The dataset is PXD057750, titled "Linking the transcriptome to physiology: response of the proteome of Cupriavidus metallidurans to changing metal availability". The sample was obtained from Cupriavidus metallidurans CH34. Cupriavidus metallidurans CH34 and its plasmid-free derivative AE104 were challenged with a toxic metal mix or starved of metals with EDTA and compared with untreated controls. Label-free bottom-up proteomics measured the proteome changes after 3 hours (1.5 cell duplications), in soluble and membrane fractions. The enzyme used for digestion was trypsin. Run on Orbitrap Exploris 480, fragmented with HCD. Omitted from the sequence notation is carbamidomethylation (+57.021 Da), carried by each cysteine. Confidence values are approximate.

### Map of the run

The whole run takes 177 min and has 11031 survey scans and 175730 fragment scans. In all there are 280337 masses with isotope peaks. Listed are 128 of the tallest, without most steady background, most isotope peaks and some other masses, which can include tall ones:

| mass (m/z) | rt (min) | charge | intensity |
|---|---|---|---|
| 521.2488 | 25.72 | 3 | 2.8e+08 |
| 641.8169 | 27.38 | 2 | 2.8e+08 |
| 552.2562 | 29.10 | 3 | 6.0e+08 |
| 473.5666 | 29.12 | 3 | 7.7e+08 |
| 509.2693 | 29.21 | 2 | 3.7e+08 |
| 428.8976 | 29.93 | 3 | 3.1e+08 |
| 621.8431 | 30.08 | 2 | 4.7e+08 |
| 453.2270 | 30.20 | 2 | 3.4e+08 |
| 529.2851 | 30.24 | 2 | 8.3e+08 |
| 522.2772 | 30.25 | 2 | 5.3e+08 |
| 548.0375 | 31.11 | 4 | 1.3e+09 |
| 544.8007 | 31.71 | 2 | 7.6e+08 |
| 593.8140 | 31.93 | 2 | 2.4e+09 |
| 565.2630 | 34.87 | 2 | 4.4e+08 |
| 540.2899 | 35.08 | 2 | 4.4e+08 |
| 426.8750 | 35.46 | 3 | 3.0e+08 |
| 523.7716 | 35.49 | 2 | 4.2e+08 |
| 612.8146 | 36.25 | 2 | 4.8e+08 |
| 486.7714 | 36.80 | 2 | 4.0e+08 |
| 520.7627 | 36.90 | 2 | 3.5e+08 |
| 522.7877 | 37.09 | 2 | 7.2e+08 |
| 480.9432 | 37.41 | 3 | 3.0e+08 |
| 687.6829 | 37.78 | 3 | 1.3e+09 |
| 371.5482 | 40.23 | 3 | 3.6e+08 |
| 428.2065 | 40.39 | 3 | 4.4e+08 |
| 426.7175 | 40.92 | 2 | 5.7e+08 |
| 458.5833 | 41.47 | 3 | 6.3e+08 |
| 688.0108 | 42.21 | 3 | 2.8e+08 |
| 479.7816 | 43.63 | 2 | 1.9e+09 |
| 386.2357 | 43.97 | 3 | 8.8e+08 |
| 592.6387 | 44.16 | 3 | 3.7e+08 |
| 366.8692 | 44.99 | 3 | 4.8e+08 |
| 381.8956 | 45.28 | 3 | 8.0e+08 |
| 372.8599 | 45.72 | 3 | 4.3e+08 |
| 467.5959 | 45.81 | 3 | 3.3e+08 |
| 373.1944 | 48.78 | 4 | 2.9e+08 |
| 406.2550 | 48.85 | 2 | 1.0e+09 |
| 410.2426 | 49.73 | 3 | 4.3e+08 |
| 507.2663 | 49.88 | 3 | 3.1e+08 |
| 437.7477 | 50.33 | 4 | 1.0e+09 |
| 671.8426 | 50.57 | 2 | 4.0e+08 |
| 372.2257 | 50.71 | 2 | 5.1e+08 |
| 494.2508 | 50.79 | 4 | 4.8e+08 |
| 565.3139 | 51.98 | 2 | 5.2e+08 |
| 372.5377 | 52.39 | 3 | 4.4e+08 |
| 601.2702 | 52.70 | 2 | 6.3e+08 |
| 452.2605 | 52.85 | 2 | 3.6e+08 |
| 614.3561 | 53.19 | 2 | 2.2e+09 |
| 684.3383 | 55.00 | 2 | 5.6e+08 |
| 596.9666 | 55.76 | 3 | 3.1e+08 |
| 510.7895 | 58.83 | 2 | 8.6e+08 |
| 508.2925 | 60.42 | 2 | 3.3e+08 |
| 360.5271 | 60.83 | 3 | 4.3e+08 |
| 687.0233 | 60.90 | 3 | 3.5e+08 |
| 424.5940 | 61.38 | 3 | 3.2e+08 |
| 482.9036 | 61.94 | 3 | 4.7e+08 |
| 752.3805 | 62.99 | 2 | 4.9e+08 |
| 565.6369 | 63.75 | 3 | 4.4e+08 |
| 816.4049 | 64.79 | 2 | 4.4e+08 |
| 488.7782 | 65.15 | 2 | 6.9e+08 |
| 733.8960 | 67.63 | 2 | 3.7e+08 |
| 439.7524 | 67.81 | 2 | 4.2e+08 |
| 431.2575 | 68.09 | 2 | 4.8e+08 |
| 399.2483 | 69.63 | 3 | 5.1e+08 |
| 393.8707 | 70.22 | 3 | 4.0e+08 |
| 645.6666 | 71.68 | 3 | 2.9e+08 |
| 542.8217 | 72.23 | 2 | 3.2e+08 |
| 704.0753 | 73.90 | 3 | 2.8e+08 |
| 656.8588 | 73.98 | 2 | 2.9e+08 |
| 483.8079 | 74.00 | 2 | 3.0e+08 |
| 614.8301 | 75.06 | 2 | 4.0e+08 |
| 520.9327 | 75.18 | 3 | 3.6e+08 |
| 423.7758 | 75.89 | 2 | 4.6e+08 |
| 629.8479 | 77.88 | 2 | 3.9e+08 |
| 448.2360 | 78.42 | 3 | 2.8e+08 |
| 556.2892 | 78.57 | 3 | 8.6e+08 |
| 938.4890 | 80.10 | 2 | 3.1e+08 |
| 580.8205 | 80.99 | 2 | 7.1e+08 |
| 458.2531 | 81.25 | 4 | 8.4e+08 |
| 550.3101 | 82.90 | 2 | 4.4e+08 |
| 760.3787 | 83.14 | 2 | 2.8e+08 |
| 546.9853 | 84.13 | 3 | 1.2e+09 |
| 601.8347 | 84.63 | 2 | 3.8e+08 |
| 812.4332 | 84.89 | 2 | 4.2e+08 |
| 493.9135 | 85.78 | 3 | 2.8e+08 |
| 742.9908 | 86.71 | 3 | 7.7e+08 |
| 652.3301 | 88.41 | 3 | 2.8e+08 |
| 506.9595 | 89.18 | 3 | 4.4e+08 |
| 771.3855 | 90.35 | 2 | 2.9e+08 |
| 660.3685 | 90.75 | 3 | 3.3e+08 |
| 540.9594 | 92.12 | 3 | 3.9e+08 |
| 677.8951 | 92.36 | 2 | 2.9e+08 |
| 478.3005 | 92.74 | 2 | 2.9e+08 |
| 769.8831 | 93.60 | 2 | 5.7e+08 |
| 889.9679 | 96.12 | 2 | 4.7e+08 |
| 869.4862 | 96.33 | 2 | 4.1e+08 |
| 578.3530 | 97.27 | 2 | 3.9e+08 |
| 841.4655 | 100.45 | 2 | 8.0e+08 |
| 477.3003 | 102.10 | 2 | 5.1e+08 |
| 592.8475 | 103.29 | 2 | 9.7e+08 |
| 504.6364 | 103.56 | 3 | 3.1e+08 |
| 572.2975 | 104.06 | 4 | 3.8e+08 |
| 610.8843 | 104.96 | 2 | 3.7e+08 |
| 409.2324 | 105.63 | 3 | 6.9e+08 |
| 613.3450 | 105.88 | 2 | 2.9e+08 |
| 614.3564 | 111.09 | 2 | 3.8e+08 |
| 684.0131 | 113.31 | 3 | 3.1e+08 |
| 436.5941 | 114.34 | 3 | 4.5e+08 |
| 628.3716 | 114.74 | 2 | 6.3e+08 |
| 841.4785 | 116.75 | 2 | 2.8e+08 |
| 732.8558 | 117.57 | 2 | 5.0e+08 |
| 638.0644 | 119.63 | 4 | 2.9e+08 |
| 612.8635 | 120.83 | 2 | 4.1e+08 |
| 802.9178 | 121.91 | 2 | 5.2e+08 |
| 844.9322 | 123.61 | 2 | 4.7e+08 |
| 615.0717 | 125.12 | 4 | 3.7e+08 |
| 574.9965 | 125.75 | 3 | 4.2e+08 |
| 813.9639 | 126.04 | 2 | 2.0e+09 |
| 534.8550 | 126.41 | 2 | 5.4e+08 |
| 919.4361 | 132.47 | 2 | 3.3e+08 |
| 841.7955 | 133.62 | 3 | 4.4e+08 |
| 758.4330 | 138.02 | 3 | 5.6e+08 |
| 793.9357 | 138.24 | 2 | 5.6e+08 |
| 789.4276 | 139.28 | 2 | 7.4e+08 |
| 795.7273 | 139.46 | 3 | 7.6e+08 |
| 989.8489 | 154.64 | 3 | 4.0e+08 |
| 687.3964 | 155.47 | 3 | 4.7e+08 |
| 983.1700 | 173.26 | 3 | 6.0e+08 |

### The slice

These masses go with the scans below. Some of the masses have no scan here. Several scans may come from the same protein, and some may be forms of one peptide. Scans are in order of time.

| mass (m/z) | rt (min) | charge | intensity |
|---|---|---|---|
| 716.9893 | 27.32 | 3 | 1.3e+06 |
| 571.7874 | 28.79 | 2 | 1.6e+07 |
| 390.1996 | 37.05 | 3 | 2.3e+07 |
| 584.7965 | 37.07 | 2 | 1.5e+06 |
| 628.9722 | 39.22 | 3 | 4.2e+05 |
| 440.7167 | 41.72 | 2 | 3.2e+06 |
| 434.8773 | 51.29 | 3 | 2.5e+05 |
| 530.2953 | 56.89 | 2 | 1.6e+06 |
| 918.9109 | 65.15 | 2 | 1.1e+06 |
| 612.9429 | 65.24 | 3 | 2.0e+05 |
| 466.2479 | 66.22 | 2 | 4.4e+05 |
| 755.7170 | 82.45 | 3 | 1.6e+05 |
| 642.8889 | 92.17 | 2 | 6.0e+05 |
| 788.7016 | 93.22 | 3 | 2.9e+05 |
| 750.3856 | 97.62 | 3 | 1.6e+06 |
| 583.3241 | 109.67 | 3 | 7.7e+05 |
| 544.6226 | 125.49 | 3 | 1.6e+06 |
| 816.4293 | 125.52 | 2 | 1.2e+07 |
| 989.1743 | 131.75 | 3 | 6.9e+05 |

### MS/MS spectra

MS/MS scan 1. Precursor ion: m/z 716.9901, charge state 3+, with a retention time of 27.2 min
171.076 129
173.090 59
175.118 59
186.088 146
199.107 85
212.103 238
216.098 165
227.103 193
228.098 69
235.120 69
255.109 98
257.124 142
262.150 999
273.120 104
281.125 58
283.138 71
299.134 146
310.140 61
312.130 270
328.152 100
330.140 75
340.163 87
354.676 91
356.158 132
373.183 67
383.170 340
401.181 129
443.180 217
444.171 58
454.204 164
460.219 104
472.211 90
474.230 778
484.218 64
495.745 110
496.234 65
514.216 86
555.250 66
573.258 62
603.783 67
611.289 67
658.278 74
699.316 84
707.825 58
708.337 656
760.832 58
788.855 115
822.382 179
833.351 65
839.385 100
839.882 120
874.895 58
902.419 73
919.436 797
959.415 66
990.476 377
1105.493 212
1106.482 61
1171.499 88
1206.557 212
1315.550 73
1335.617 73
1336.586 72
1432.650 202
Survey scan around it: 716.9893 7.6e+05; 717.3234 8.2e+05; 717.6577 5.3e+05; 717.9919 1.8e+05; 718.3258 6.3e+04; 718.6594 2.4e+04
Likeliest peptide: SGAGGAATGSPETDAPNPHPDSR - confident
Protein: Phosphate acyltransferase (plsX, Q1LKL8)
Peaks accounted for:
mz,ion
173.090,int. AT
175.118,y1
186.088,int. GAG
199.107,int. PE-CO
212.103,int. PN
216.098,b3
227.103,int. PE
235.120,int. PH
255.109,b4-H2O
257.124,int. AGGA
262.150,y2
273.120,b4
283.138,int. APN
310.140,int. PET-H2O
312.130,b5-H2O
328.152,int. PET
330.140,b5
354.676,y6++
373.183,a6
383.170,b6-H2O
401.181,b6
443.180,int. PETD
454.204,b7-H2O
460.219,y8++
472.211,b7
474.230,y4
495.745,y9++
514.216,int. PETDA
555.250,b8-H2O
573.258,b8
603.783,y11++
611.289,y5
699.316,b10-H2O
707.825,y13-H2O++
708.337,y6
788.855,y15++
822.382,y7
839.385,y16++
839.882,y16++ isotope
874.895,y17++
902.419,y8-NH3
919.436,y8
990.476,y9
1105.493,y10
1206.557,y11
1335.617,y12
1432.650,y13

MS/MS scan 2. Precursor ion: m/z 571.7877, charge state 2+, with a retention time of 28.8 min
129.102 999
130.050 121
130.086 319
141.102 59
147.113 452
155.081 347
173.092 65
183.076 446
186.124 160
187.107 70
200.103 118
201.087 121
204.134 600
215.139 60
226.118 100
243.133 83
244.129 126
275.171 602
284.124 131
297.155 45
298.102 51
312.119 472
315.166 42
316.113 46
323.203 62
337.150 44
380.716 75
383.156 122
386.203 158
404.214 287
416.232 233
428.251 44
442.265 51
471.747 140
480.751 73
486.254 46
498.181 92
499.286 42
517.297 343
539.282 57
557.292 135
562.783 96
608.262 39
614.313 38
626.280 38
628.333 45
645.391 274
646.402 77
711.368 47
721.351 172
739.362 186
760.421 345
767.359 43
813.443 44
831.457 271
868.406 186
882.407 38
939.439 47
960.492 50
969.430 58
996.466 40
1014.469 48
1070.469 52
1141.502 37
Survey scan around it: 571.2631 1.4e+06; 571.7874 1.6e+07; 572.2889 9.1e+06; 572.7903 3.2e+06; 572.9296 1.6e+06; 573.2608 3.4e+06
Likeliest peptide: [Gln->pyro-Glu]-QAEADKLEAGK - confident
Protein: Peptide chain release factor 2 (prfB, Q1LPK4)
Peaks accounted for:
mz,ion
129.102,y1-H2O
130.086,y1-NH3
147.113,y1
155.081,a2
173.092,int. AE-CO
183.076,b2
186.124,y2-H2O
187.107,y2-NH3
201.087,int. AE
204.134,y2
215.139,int. LE-CO
243.133,int. LE
244.129,int. DK
275.171,y3
284.124,a3
298.102,int. EAD-H2O
312.119,b3
315.166,int. ADK
316.113,int. EAD
323.203,y6++
380.716,y7++
383.156,b4
386.203,y4-H2O
404.214,y4
416.232,y8++
428.251,int. ADKL
442.265,int. KLEA
471.747,y9-H2O++
480.751,y9++
486.254,int. DKLE
498.181,b5
499.286,y5-H2O
517.297,y5
562.783,precursor-H2O++
608.262,b6-H2O
626.280,b6
645.391,y6
711.368,a7
721.351,b7-H2O
739.362,b7
760.421,y7
813.443,y8-H2O
831.457,y8
868.406,b8
939.439,b9
960.492,y9
996.466,b10

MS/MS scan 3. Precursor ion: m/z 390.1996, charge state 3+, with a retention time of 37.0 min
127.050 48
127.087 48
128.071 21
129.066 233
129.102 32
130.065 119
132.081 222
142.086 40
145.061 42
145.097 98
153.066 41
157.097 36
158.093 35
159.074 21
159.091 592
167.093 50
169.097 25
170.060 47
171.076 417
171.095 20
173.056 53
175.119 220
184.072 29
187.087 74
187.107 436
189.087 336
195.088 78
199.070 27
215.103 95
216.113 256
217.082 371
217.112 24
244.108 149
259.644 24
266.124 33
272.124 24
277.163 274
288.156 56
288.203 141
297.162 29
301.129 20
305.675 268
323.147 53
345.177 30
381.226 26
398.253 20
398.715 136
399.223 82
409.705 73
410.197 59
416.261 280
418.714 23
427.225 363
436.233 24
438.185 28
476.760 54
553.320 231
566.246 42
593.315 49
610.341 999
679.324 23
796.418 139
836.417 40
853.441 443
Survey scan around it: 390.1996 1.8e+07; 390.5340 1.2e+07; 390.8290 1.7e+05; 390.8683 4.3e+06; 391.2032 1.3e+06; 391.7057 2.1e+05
Likeliest peptide: TDVGWGHQIR - confident
Protein: Peptide chain release factor 2 (prfB, Q1LPK4)
Peaks accounted for:
mz,ion
129.102,int. VG-CO
157.097,int. VG
158.093,y1-NH3
159.091,imm(W)
167.093,int. GH-CO
175.119,y1
187.107,int. DV-CO
189.087,a2
195.088,int. GH
199.070,b2-H2O
215.103,int. DV
216.113,int. GW-CO
217.082,b2
244.108,int. GW
266.124,int. HQ
272.124,int. DVG
277.163,y4++
288.156,a3
288.203,y2
297.162,y5-NH3++
301.129,int. GWG
305.675,y5++
323.147,int. GHQ
398.253,y3-H2O
398.715,y6++
416.261,y3
418.714,y7-NH3++
427.225,y7++
436.233,int. GHQI
438.185,int. GWGH
476.760,y8++
553.320,y4
593.315,y5-NH3
610.341,y5
796.418,y6
836.417,y7-NH3
853.441,y7

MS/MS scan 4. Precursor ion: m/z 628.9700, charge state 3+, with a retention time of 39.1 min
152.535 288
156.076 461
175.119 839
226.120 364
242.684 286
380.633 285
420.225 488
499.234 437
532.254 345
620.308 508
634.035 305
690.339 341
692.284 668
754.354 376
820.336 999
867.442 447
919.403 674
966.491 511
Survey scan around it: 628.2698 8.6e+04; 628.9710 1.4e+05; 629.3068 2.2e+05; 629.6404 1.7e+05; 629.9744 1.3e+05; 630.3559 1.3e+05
Likeliest peptide: ITHM[Oxidation]PTGIVVQCQNDR - probable
Protein: Peptide chain release factor 2 (prfB, Q1LPK4)
Peaks accounted for:
mz,ion
175.119,y1
499.234,b4
532.254,y4
692.284,y5
754.354,b7
820.336,y6
867.442,b8
919.403,y7

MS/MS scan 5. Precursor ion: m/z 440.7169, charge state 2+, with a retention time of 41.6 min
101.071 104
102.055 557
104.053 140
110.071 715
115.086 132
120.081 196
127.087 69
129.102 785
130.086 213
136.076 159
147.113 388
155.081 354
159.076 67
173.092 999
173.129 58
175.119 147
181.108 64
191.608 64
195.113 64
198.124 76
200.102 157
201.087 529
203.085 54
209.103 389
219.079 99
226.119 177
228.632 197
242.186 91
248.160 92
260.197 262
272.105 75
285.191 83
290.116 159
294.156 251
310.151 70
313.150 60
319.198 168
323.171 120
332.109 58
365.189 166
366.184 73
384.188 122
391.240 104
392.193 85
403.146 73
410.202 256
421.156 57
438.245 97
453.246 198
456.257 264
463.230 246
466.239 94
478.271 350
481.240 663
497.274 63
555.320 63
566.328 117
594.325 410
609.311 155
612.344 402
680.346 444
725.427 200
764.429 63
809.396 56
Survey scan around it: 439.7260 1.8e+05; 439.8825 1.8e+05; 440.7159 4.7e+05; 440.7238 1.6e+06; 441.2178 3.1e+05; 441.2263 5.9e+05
Likeliest peptide: AEAMSMLK - confident
Protein: Peptide chain release factor 2 (prfB, Q1LPK4)
Peaks accounted for:
mz,ion
102.055,imm(E)
104.053,imm(M)
129.102,y1-H2O
130.086,y1-NH3
147.113,y1
173.092,a2
201.087,b2
242.186,y2-H2O
260.197,y2
272.105,int. AMS-H2O
290.116,int. AMS
391.240,y3
421.156,int. AMSM
478.271,y4
609.311,y5
680.346,y6
809.396,y7

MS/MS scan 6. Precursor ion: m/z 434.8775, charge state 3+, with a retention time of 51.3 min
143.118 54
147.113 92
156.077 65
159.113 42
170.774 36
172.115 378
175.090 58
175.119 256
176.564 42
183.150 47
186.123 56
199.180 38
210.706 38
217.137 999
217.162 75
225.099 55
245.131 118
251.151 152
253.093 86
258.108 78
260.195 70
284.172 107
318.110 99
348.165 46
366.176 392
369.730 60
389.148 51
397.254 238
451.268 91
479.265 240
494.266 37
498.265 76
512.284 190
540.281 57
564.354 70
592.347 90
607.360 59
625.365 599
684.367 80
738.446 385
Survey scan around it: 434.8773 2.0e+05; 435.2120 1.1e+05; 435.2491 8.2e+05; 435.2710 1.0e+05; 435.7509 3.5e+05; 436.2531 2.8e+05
Likeliest peptide: MADAMVSVVDHK - likely
Protein: Phosphate acyltransferase (plsX, Q1LKL8), if the peptide is right
Peaks accounted for:
mz,ion
147.113,y1
175.090,a2
284.172,y2
318.110,b3
389.148,b4
498.265,y4
684.367,y6

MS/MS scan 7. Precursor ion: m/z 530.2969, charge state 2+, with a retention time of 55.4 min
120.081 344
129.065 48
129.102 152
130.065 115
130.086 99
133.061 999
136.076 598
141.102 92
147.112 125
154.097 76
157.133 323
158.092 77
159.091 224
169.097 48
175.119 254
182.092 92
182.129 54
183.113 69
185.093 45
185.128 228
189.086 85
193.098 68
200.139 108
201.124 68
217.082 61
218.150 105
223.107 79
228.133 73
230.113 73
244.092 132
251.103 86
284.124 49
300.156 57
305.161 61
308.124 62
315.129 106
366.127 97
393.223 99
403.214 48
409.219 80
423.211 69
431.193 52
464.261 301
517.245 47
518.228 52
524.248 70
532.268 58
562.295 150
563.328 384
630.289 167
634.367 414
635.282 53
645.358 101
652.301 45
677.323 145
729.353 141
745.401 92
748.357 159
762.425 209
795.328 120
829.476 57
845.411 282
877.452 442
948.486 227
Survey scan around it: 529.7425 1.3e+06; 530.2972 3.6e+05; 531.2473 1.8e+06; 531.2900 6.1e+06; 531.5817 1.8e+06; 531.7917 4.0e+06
Likeliest peptide: KWLADDLAK - likely
Protein: Ser/Thr protein phosphatase family protein (Rmet_0598, Q1LQU2), if the peptide is right
Peaks accounted for:
mz,ion
129.102,y1-H2O
130.086,y1-NH3
147.112,y1
159.091,imm(W)
200.139,y2-H2O
201.124,y2-NH3
218.150,y2
729.353,b6
745.401,y7
Likely also present: LADQAVAAFR [z=2] - y1 175.119, b2 185.128, b3 300.156, y3 393.223, y4 464.261, y5 563.328, y6 634.367, y7 762.425, y8 877.452, y9 948.486

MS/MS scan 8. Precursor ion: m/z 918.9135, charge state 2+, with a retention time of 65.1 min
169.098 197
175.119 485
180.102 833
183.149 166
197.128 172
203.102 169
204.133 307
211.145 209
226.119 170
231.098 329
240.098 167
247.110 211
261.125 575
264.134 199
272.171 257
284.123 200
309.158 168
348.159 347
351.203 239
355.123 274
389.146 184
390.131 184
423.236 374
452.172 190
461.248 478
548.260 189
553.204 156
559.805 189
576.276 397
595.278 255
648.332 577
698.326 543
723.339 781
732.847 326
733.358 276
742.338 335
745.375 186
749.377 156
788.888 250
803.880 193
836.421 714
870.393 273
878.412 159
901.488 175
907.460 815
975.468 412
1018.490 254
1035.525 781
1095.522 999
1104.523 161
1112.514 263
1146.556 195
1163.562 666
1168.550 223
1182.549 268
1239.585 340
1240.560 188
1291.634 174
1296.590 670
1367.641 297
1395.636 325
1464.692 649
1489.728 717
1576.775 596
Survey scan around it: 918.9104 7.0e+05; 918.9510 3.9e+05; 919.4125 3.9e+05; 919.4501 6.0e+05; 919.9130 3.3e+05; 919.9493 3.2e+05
Likeliest peptide: EGADPAGGSPQQFGDFTR - confident
Protein: Extra-cytoplasmic solute receptor protein (bug, Q1LFJ6)
Peaks accounted for:
mz,ion
175.119,y1
226.119,int. PAG
240.098,b3-H2O
284.123,int. ADP
355.123,b4-H2O
423.236,y3
452.172,b5-H2O
548.260,y9++
595.278,y5
732.847,y14++
742.338,y6
1095.522,y9
1182.549,y10
1239.585,y11
1296.590,y12
1367.641,y13
1464.692,y14
Likely also present: LM[Oxidation]SPTQQQALFDNTAR [z=2] - b2 261.125, b3 348.159, y4 461.248, y5 576.276, y6 723.339, y7 836.421, y8 907.460, y9 1035.525, y11 1291.634, y14 1576.775

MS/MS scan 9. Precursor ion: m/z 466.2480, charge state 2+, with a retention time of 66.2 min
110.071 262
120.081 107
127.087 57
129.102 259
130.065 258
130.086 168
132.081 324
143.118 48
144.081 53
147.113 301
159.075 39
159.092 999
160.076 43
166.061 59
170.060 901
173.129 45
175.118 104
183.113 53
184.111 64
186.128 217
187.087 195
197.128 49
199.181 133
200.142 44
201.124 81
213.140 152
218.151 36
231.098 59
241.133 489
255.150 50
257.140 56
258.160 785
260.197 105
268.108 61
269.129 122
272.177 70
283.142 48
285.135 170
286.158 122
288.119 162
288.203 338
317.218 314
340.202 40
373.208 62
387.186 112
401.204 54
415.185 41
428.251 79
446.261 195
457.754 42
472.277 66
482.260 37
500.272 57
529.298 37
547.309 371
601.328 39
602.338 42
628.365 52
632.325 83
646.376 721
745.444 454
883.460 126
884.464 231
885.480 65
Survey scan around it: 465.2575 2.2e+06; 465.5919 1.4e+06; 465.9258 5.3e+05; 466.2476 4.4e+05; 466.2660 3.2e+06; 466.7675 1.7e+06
Likeliest peptide: WLADDLAK - probable
Protein: Ser/Thr protein phosphatase family protein (Rmet_0598, Q1LQU2)
Peaks accounted for:
mz,ion
129.102,y1-H2O
130.086,y1-NH3
147.113,y1
159.092,imm(W)
201.124,y2-NH3
218.151,y2
272.177,a2
373.208,y7++
428.251,y4-H2O
446.261,y4
632.325,y6
Likely also present: WVVTEGLK [z=2] - y2 260.197, b2 286.158, y3 317.218, y5 547.309, y6 646.376, y7 745.444

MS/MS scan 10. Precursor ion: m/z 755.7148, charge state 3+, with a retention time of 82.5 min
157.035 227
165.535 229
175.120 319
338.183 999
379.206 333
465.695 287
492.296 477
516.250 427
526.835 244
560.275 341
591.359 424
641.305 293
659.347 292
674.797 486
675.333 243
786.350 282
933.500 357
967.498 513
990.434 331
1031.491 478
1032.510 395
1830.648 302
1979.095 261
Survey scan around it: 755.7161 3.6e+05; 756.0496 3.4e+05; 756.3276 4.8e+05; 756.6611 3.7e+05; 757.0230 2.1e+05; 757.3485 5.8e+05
Likeliest peptide: GLHAIVLDNVSDPAGM[Oxidation]VGEAQR - probable
Protein: Ser/Thr protein phosphatase family protein (Rmet_0598, Q1LQU2)
Peaks accounted for:
mz,ion
175.120,y1
379.206,b4
492.296,b5
516.250,y10++
560.275,y5
591.359,b6
659.347,y6
933.500,b9
967.498,y10-CH4SO
1031.491,y10

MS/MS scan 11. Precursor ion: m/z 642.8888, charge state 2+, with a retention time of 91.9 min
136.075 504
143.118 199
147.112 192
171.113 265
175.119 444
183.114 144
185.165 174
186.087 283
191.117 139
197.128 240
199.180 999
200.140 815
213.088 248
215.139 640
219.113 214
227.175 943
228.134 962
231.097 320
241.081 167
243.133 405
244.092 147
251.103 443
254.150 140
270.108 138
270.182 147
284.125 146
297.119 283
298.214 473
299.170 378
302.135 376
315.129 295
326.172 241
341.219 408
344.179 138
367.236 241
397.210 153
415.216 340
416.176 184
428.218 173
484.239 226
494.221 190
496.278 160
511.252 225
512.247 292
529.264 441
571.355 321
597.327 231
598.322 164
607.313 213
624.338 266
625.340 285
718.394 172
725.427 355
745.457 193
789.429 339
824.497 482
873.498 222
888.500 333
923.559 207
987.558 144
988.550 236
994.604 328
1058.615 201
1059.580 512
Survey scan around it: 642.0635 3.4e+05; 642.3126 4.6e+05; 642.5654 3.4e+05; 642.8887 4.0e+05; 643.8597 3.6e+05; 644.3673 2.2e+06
Likeliest peptide: LLAVVAM[Oxidation]PVLSR - confident
Protein: Phosphate acyltransferase (plsX, Q1LKL8)
Peaks accounted for:
mz,ion
175.119,y1
199.180,a2
227.175,b2
270.182,int. AVV
298.214,b3
341.219,int. AVVA
571.355,y5
718.394,y6
725.427,y7-CH4SO
789.429,y7
824.497,y8-CH4SO
888.500,y8
987.558,y9
994.604,y10-CH4SO
1058.615,y10

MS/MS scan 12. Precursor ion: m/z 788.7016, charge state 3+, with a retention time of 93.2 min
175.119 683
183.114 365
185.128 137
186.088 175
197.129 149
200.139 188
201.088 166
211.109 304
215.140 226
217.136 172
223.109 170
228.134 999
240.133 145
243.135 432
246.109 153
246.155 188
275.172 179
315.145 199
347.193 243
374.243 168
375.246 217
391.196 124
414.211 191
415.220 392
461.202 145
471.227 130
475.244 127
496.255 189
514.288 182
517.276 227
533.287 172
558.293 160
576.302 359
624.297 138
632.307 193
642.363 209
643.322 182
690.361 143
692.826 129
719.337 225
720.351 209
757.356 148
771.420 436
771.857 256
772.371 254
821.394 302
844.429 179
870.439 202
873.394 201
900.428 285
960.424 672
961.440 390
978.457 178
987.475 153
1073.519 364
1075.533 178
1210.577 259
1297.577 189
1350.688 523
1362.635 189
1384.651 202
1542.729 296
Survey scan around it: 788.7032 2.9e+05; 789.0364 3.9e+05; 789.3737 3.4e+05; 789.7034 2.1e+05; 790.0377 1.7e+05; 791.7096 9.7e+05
Likeliest peptide: LNYSSTGVGTSSHLSGFMFSER - confident
Protein: Extra-cytoplasmic solute receptor protein (bug, Q1LFJ6)
Peaks accounted for:
mz,ion
175.119,y1
200.139,a2
211.109,b2-NH3
228.134,b2
246.109,int. STG
391.196,b3
461.202,b4-NH3
692.826,y12++
771.857,y14++
821.394,y15++
873.394,y7
900.428,y17++
960.424,y8
978.457,b19-H2O++
987.475,b19++
1073.519,y9
1210.577,y10
1297.577,y11
1384.651,y12
1542.729,y14

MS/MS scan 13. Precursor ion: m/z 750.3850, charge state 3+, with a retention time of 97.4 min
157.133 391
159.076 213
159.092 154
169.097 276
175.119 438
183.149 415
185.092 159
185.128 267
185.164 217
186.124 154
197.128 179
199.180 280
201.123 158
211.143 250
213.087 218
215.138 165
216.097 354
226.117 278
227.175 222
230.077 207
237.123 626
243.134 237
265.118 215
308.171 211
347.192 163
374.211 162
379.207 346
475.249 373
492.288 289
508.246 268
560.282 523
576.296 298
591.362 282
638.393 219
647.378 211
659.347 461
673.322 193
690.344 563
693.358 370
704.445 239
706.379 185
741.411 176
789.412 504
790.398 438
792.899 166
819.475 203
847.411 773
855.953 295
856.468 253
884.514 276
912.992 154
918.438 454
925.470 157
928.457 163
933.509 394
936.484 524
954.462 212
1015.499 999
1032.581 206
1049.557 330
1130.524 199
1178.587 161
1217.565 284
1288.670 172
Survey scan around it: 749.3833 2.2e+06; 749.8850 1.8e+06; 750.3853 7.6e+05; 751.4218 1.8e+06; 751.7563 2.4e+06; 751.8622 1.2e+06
Against scan 10, this peptide measures about 15.99 Da lighter. Recurring here: that scan's b4, b5, b6, b9, y1, y5 and y6. Shifted by that mass, divided by the ion's charge: scan 10's y10 to 1015.499, y10++ to 508.246.
Likeliest peptide: GLHAIVLDNVSDPAGMVGEAQR - confident
Protein: Ser/Thr protein phosphatase family protein (Rmet_0598, Q1LQU2)
Peaks accounted for:
mz,ion
175.119,y1
226.117,int. PAG
308.171,b3
374.211,y3
379.207,b4
492.288,b5
508.246,y10++
560.282,y5
591.362,b6
659.347,y6
693.358,b14-NH3++
704.445,b7
790.398,y7
819.475,b8
847.411,y8
918.438,y9
933.509,b9
1015.499,y10
1032.581,b10
1130.524,y11
1217.565,y12
Likely also present: ILKGEKPGAIASQTSDNLELFVNTGAAEK [z=4] - b2 227.175, y3 347.192, y5 475.249, y6 576.296, y7 690.344, y8 789.412, y9 936.484, y10 1049.557

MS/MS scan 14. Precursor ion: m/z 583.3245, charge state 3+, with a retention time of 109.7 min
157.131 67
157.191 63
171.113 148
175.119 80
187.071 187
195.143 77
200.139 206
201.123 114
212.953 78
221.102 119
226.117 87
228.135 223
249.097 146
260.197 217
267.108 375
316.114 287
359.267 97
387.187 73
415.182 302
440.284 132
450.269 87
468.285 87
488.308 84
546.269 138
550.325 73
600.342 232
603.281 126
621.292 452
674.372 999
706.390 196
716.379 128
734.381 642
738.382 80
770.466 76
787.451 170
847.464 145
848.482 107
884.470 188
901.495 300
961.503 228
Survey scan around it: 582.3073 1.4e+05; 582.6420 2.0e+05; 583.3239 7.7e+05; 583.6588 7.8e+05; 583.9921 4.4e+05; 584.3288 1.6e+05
Likeliest peptide: EHPTVGLLNIGEEVIK - confident
Protein: Phosphate acyltransferase (plsX, Q1LKL8)
Peaks accounted for:
mz,ion
171.113,int. GL
187.071,int. GE
200.139,int. LN-CO
201.123,int. TV
228.135,int. LN
249.097,b2-H2O
260.197,y2
267.108,b2
316.114,int. GEE
359.267,y3
415.182,int. GEEV
488.308,y4
546.269,b5-H2O
603.281,b6-H2O
621.292,b6
674.372,y6
706.390,a7
716.379,b7-H2O
734.381,b7
787.451,y7
847.464,b8
884.470,y8-NH3
901.495,y8
961.503,b9

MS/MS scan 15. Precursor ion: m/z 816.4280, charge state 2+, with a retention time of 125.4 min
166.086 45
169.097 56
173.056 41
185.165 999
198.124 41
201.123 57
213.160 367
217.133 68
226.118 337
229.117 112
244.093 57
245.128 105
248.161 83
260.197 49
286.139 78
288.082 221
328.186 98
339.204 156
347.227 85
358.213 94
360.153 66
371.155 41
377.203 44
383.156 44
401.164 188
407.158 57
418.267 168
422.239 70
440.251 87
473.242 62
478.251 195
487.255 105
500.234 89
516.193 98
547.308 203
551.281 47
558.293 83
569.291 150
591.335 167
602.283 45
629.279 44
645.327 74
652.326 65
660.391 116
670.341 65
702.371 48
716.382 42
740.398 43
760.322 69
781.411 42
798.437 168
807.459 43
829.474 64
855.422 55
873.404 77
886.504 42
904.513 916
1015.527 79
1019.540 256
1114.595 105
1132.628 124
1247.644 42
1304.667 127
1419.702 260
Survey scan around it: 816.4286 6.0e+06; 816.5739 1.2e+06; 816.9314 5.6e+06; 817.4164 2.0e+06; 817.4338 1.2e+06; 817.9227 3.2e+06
Likeliest peptide: VLDGDLDPFIEASLK - confident
Protein: Peptide chain release factor 2 (prfB, Q1LPK4)
Peaks accounted for:
mz,ion
173.056,int. DG
185.165,a2
201.123,int. SL
213.160,b2
217.133,int. PF-CO
229.117,int. LD
245.128,int. PF
260.197,y2
286.139,int. LDG
288.082,int. DGD
328.186,b3
347.227,y3
358.213,int. PFI
360.153,int. DPF
401.164,int. LDGD
418.267,y4
473.242,int. LDPF
487.255,int. PFIE
500.234,b5
547.308,y5
558.293,int. PFIEA
645.327,int. PFIEAS
660.391,y6
807.459,y7
886.504,y8-H2O
904.513,y8
1019.540,y9
1132.628,y10
1247.644,y11
1304.667,y12
1419.702,y13
Likely also present: QDYIVADIGLAGWGR [z=2] - b2 244.093, b3 407.158, y7 716.382, y10 1015.527, y11 1114.595

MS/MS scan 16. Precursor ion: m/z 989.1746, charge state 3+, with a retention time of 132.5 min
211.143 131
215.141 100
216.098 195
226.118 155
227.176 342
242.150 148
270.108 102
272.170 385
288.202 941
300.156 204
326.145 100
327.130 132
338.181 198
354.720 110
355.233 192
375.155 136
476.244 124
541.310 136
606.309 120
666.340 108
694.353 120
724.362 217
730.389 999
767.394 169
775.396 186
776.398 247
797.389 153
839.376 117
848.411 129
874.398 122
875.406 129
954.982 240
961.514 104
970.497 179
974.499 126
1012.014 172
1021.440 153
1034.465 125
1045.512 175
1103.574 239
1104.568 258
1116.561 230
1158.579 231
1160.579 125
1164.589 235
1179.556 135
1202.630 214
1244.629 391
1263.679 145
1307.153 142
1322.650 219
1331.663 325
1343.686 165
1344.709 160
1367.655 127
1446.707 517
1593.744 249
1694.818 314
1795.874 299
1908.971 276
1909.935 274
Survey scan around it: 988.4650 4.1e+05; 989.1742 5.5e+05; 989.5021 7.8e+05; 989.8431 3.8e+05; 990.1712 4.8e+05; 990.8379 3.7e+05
Likeliest peptide: not identified

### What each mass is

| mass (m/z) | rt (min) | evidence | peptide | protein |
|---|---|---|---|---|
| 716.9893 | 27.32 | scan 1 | SGAGGAATGSPETDAPNPHPDSR | plsX |
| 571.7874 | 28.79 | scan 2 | [Gln->pyro-Glu]-QAEADKLEAGK | prfB |
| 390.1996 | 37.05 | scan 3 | TDVGWGHQIR | prfB |
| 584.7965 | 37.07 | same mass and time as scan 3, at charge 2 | TDVGWGHQIR | prfB |
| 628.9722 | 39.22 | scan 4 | ITHM[Oxidation]PTGIVVQCQNDR | prfB |
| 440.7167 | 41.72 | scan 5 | AEAMSMLK | prfB |
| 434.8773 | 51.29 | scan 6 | MADAMVSVVDHK (uncertain) | plsX, if the peptide is right |
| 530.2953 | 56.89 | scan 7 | KWLADDLAK (uncertain) | Ser/Thr protein phosphatase family protein (Q1LQU2), if the peptide is right |
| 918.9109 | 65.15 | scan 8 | EGADPAGGSPQQFGDFTR | bug |
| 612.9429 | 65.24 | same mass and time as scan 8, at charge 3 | EGADPAGGSPQQFGDFTR | bug |
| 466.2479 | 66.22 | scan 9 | WLADDLAK | Ser/Thr protein phosphatase family protein (Q1LQU2) |
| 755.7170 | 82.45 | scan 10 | GLHAIVLDNVSDPAGM[Oxidation]VGEAQR | Ser/Thr protein phosphatase family protein (Q1LQU2) |
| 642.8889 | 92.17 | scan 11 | LLAVVAM[Oxidation]PVLSR | plsX |
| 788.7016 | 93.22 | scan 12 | LNYSSTGVGTSSHLSGFMFSER | bug |
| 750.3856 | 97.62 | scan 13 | GLHAIVLDNVSDPAGMVGEAQR | Ser/Thr protein phosphatase family protein (Q1LQU2) |
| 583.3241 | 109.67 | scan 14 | EHPTVGLLNIGEEVIK | plsX |
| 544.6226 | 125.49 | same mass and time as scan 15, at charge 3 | VLDGDLDPFIEASLK | prfB |
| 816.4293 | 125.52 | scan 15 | VLDGDLDPFIEASLK | prfB |
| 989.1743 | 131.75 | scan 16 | unlabelled | - |

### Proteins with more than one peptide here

- Scans 1, 11 and 14: 3 peptides of Phosphate acyltransferase (plsX, Q1LKL8). These scans cover residues 175-190, 263-274 and 335-357 of its 359 residues. Scan 6 may belong here too.
- Scans 2, 3, 4, 5 and 15: 5 peptides of Peptide chain release factor 2 (prfB, Q1LPK4). These scans cover residues 255-270, 277-284, 296-316 and 340-354 of its 357 residues.
- Scans 8 and 12: 2 peptides of Extra-cytoplasmic solute receptor protein (bug, Q1LFJ6). These scans cover residues 159-180 and 291-308 of its 326 residues.
- Scans 9, 10 and 13: 2 peptides of Ser/Thr protein phosphatase family protein (Rmet_0598, Q1LQU2). These scans cover residues 145-166 and 168-175 of its 296 residues. Scan 7 may belong here too.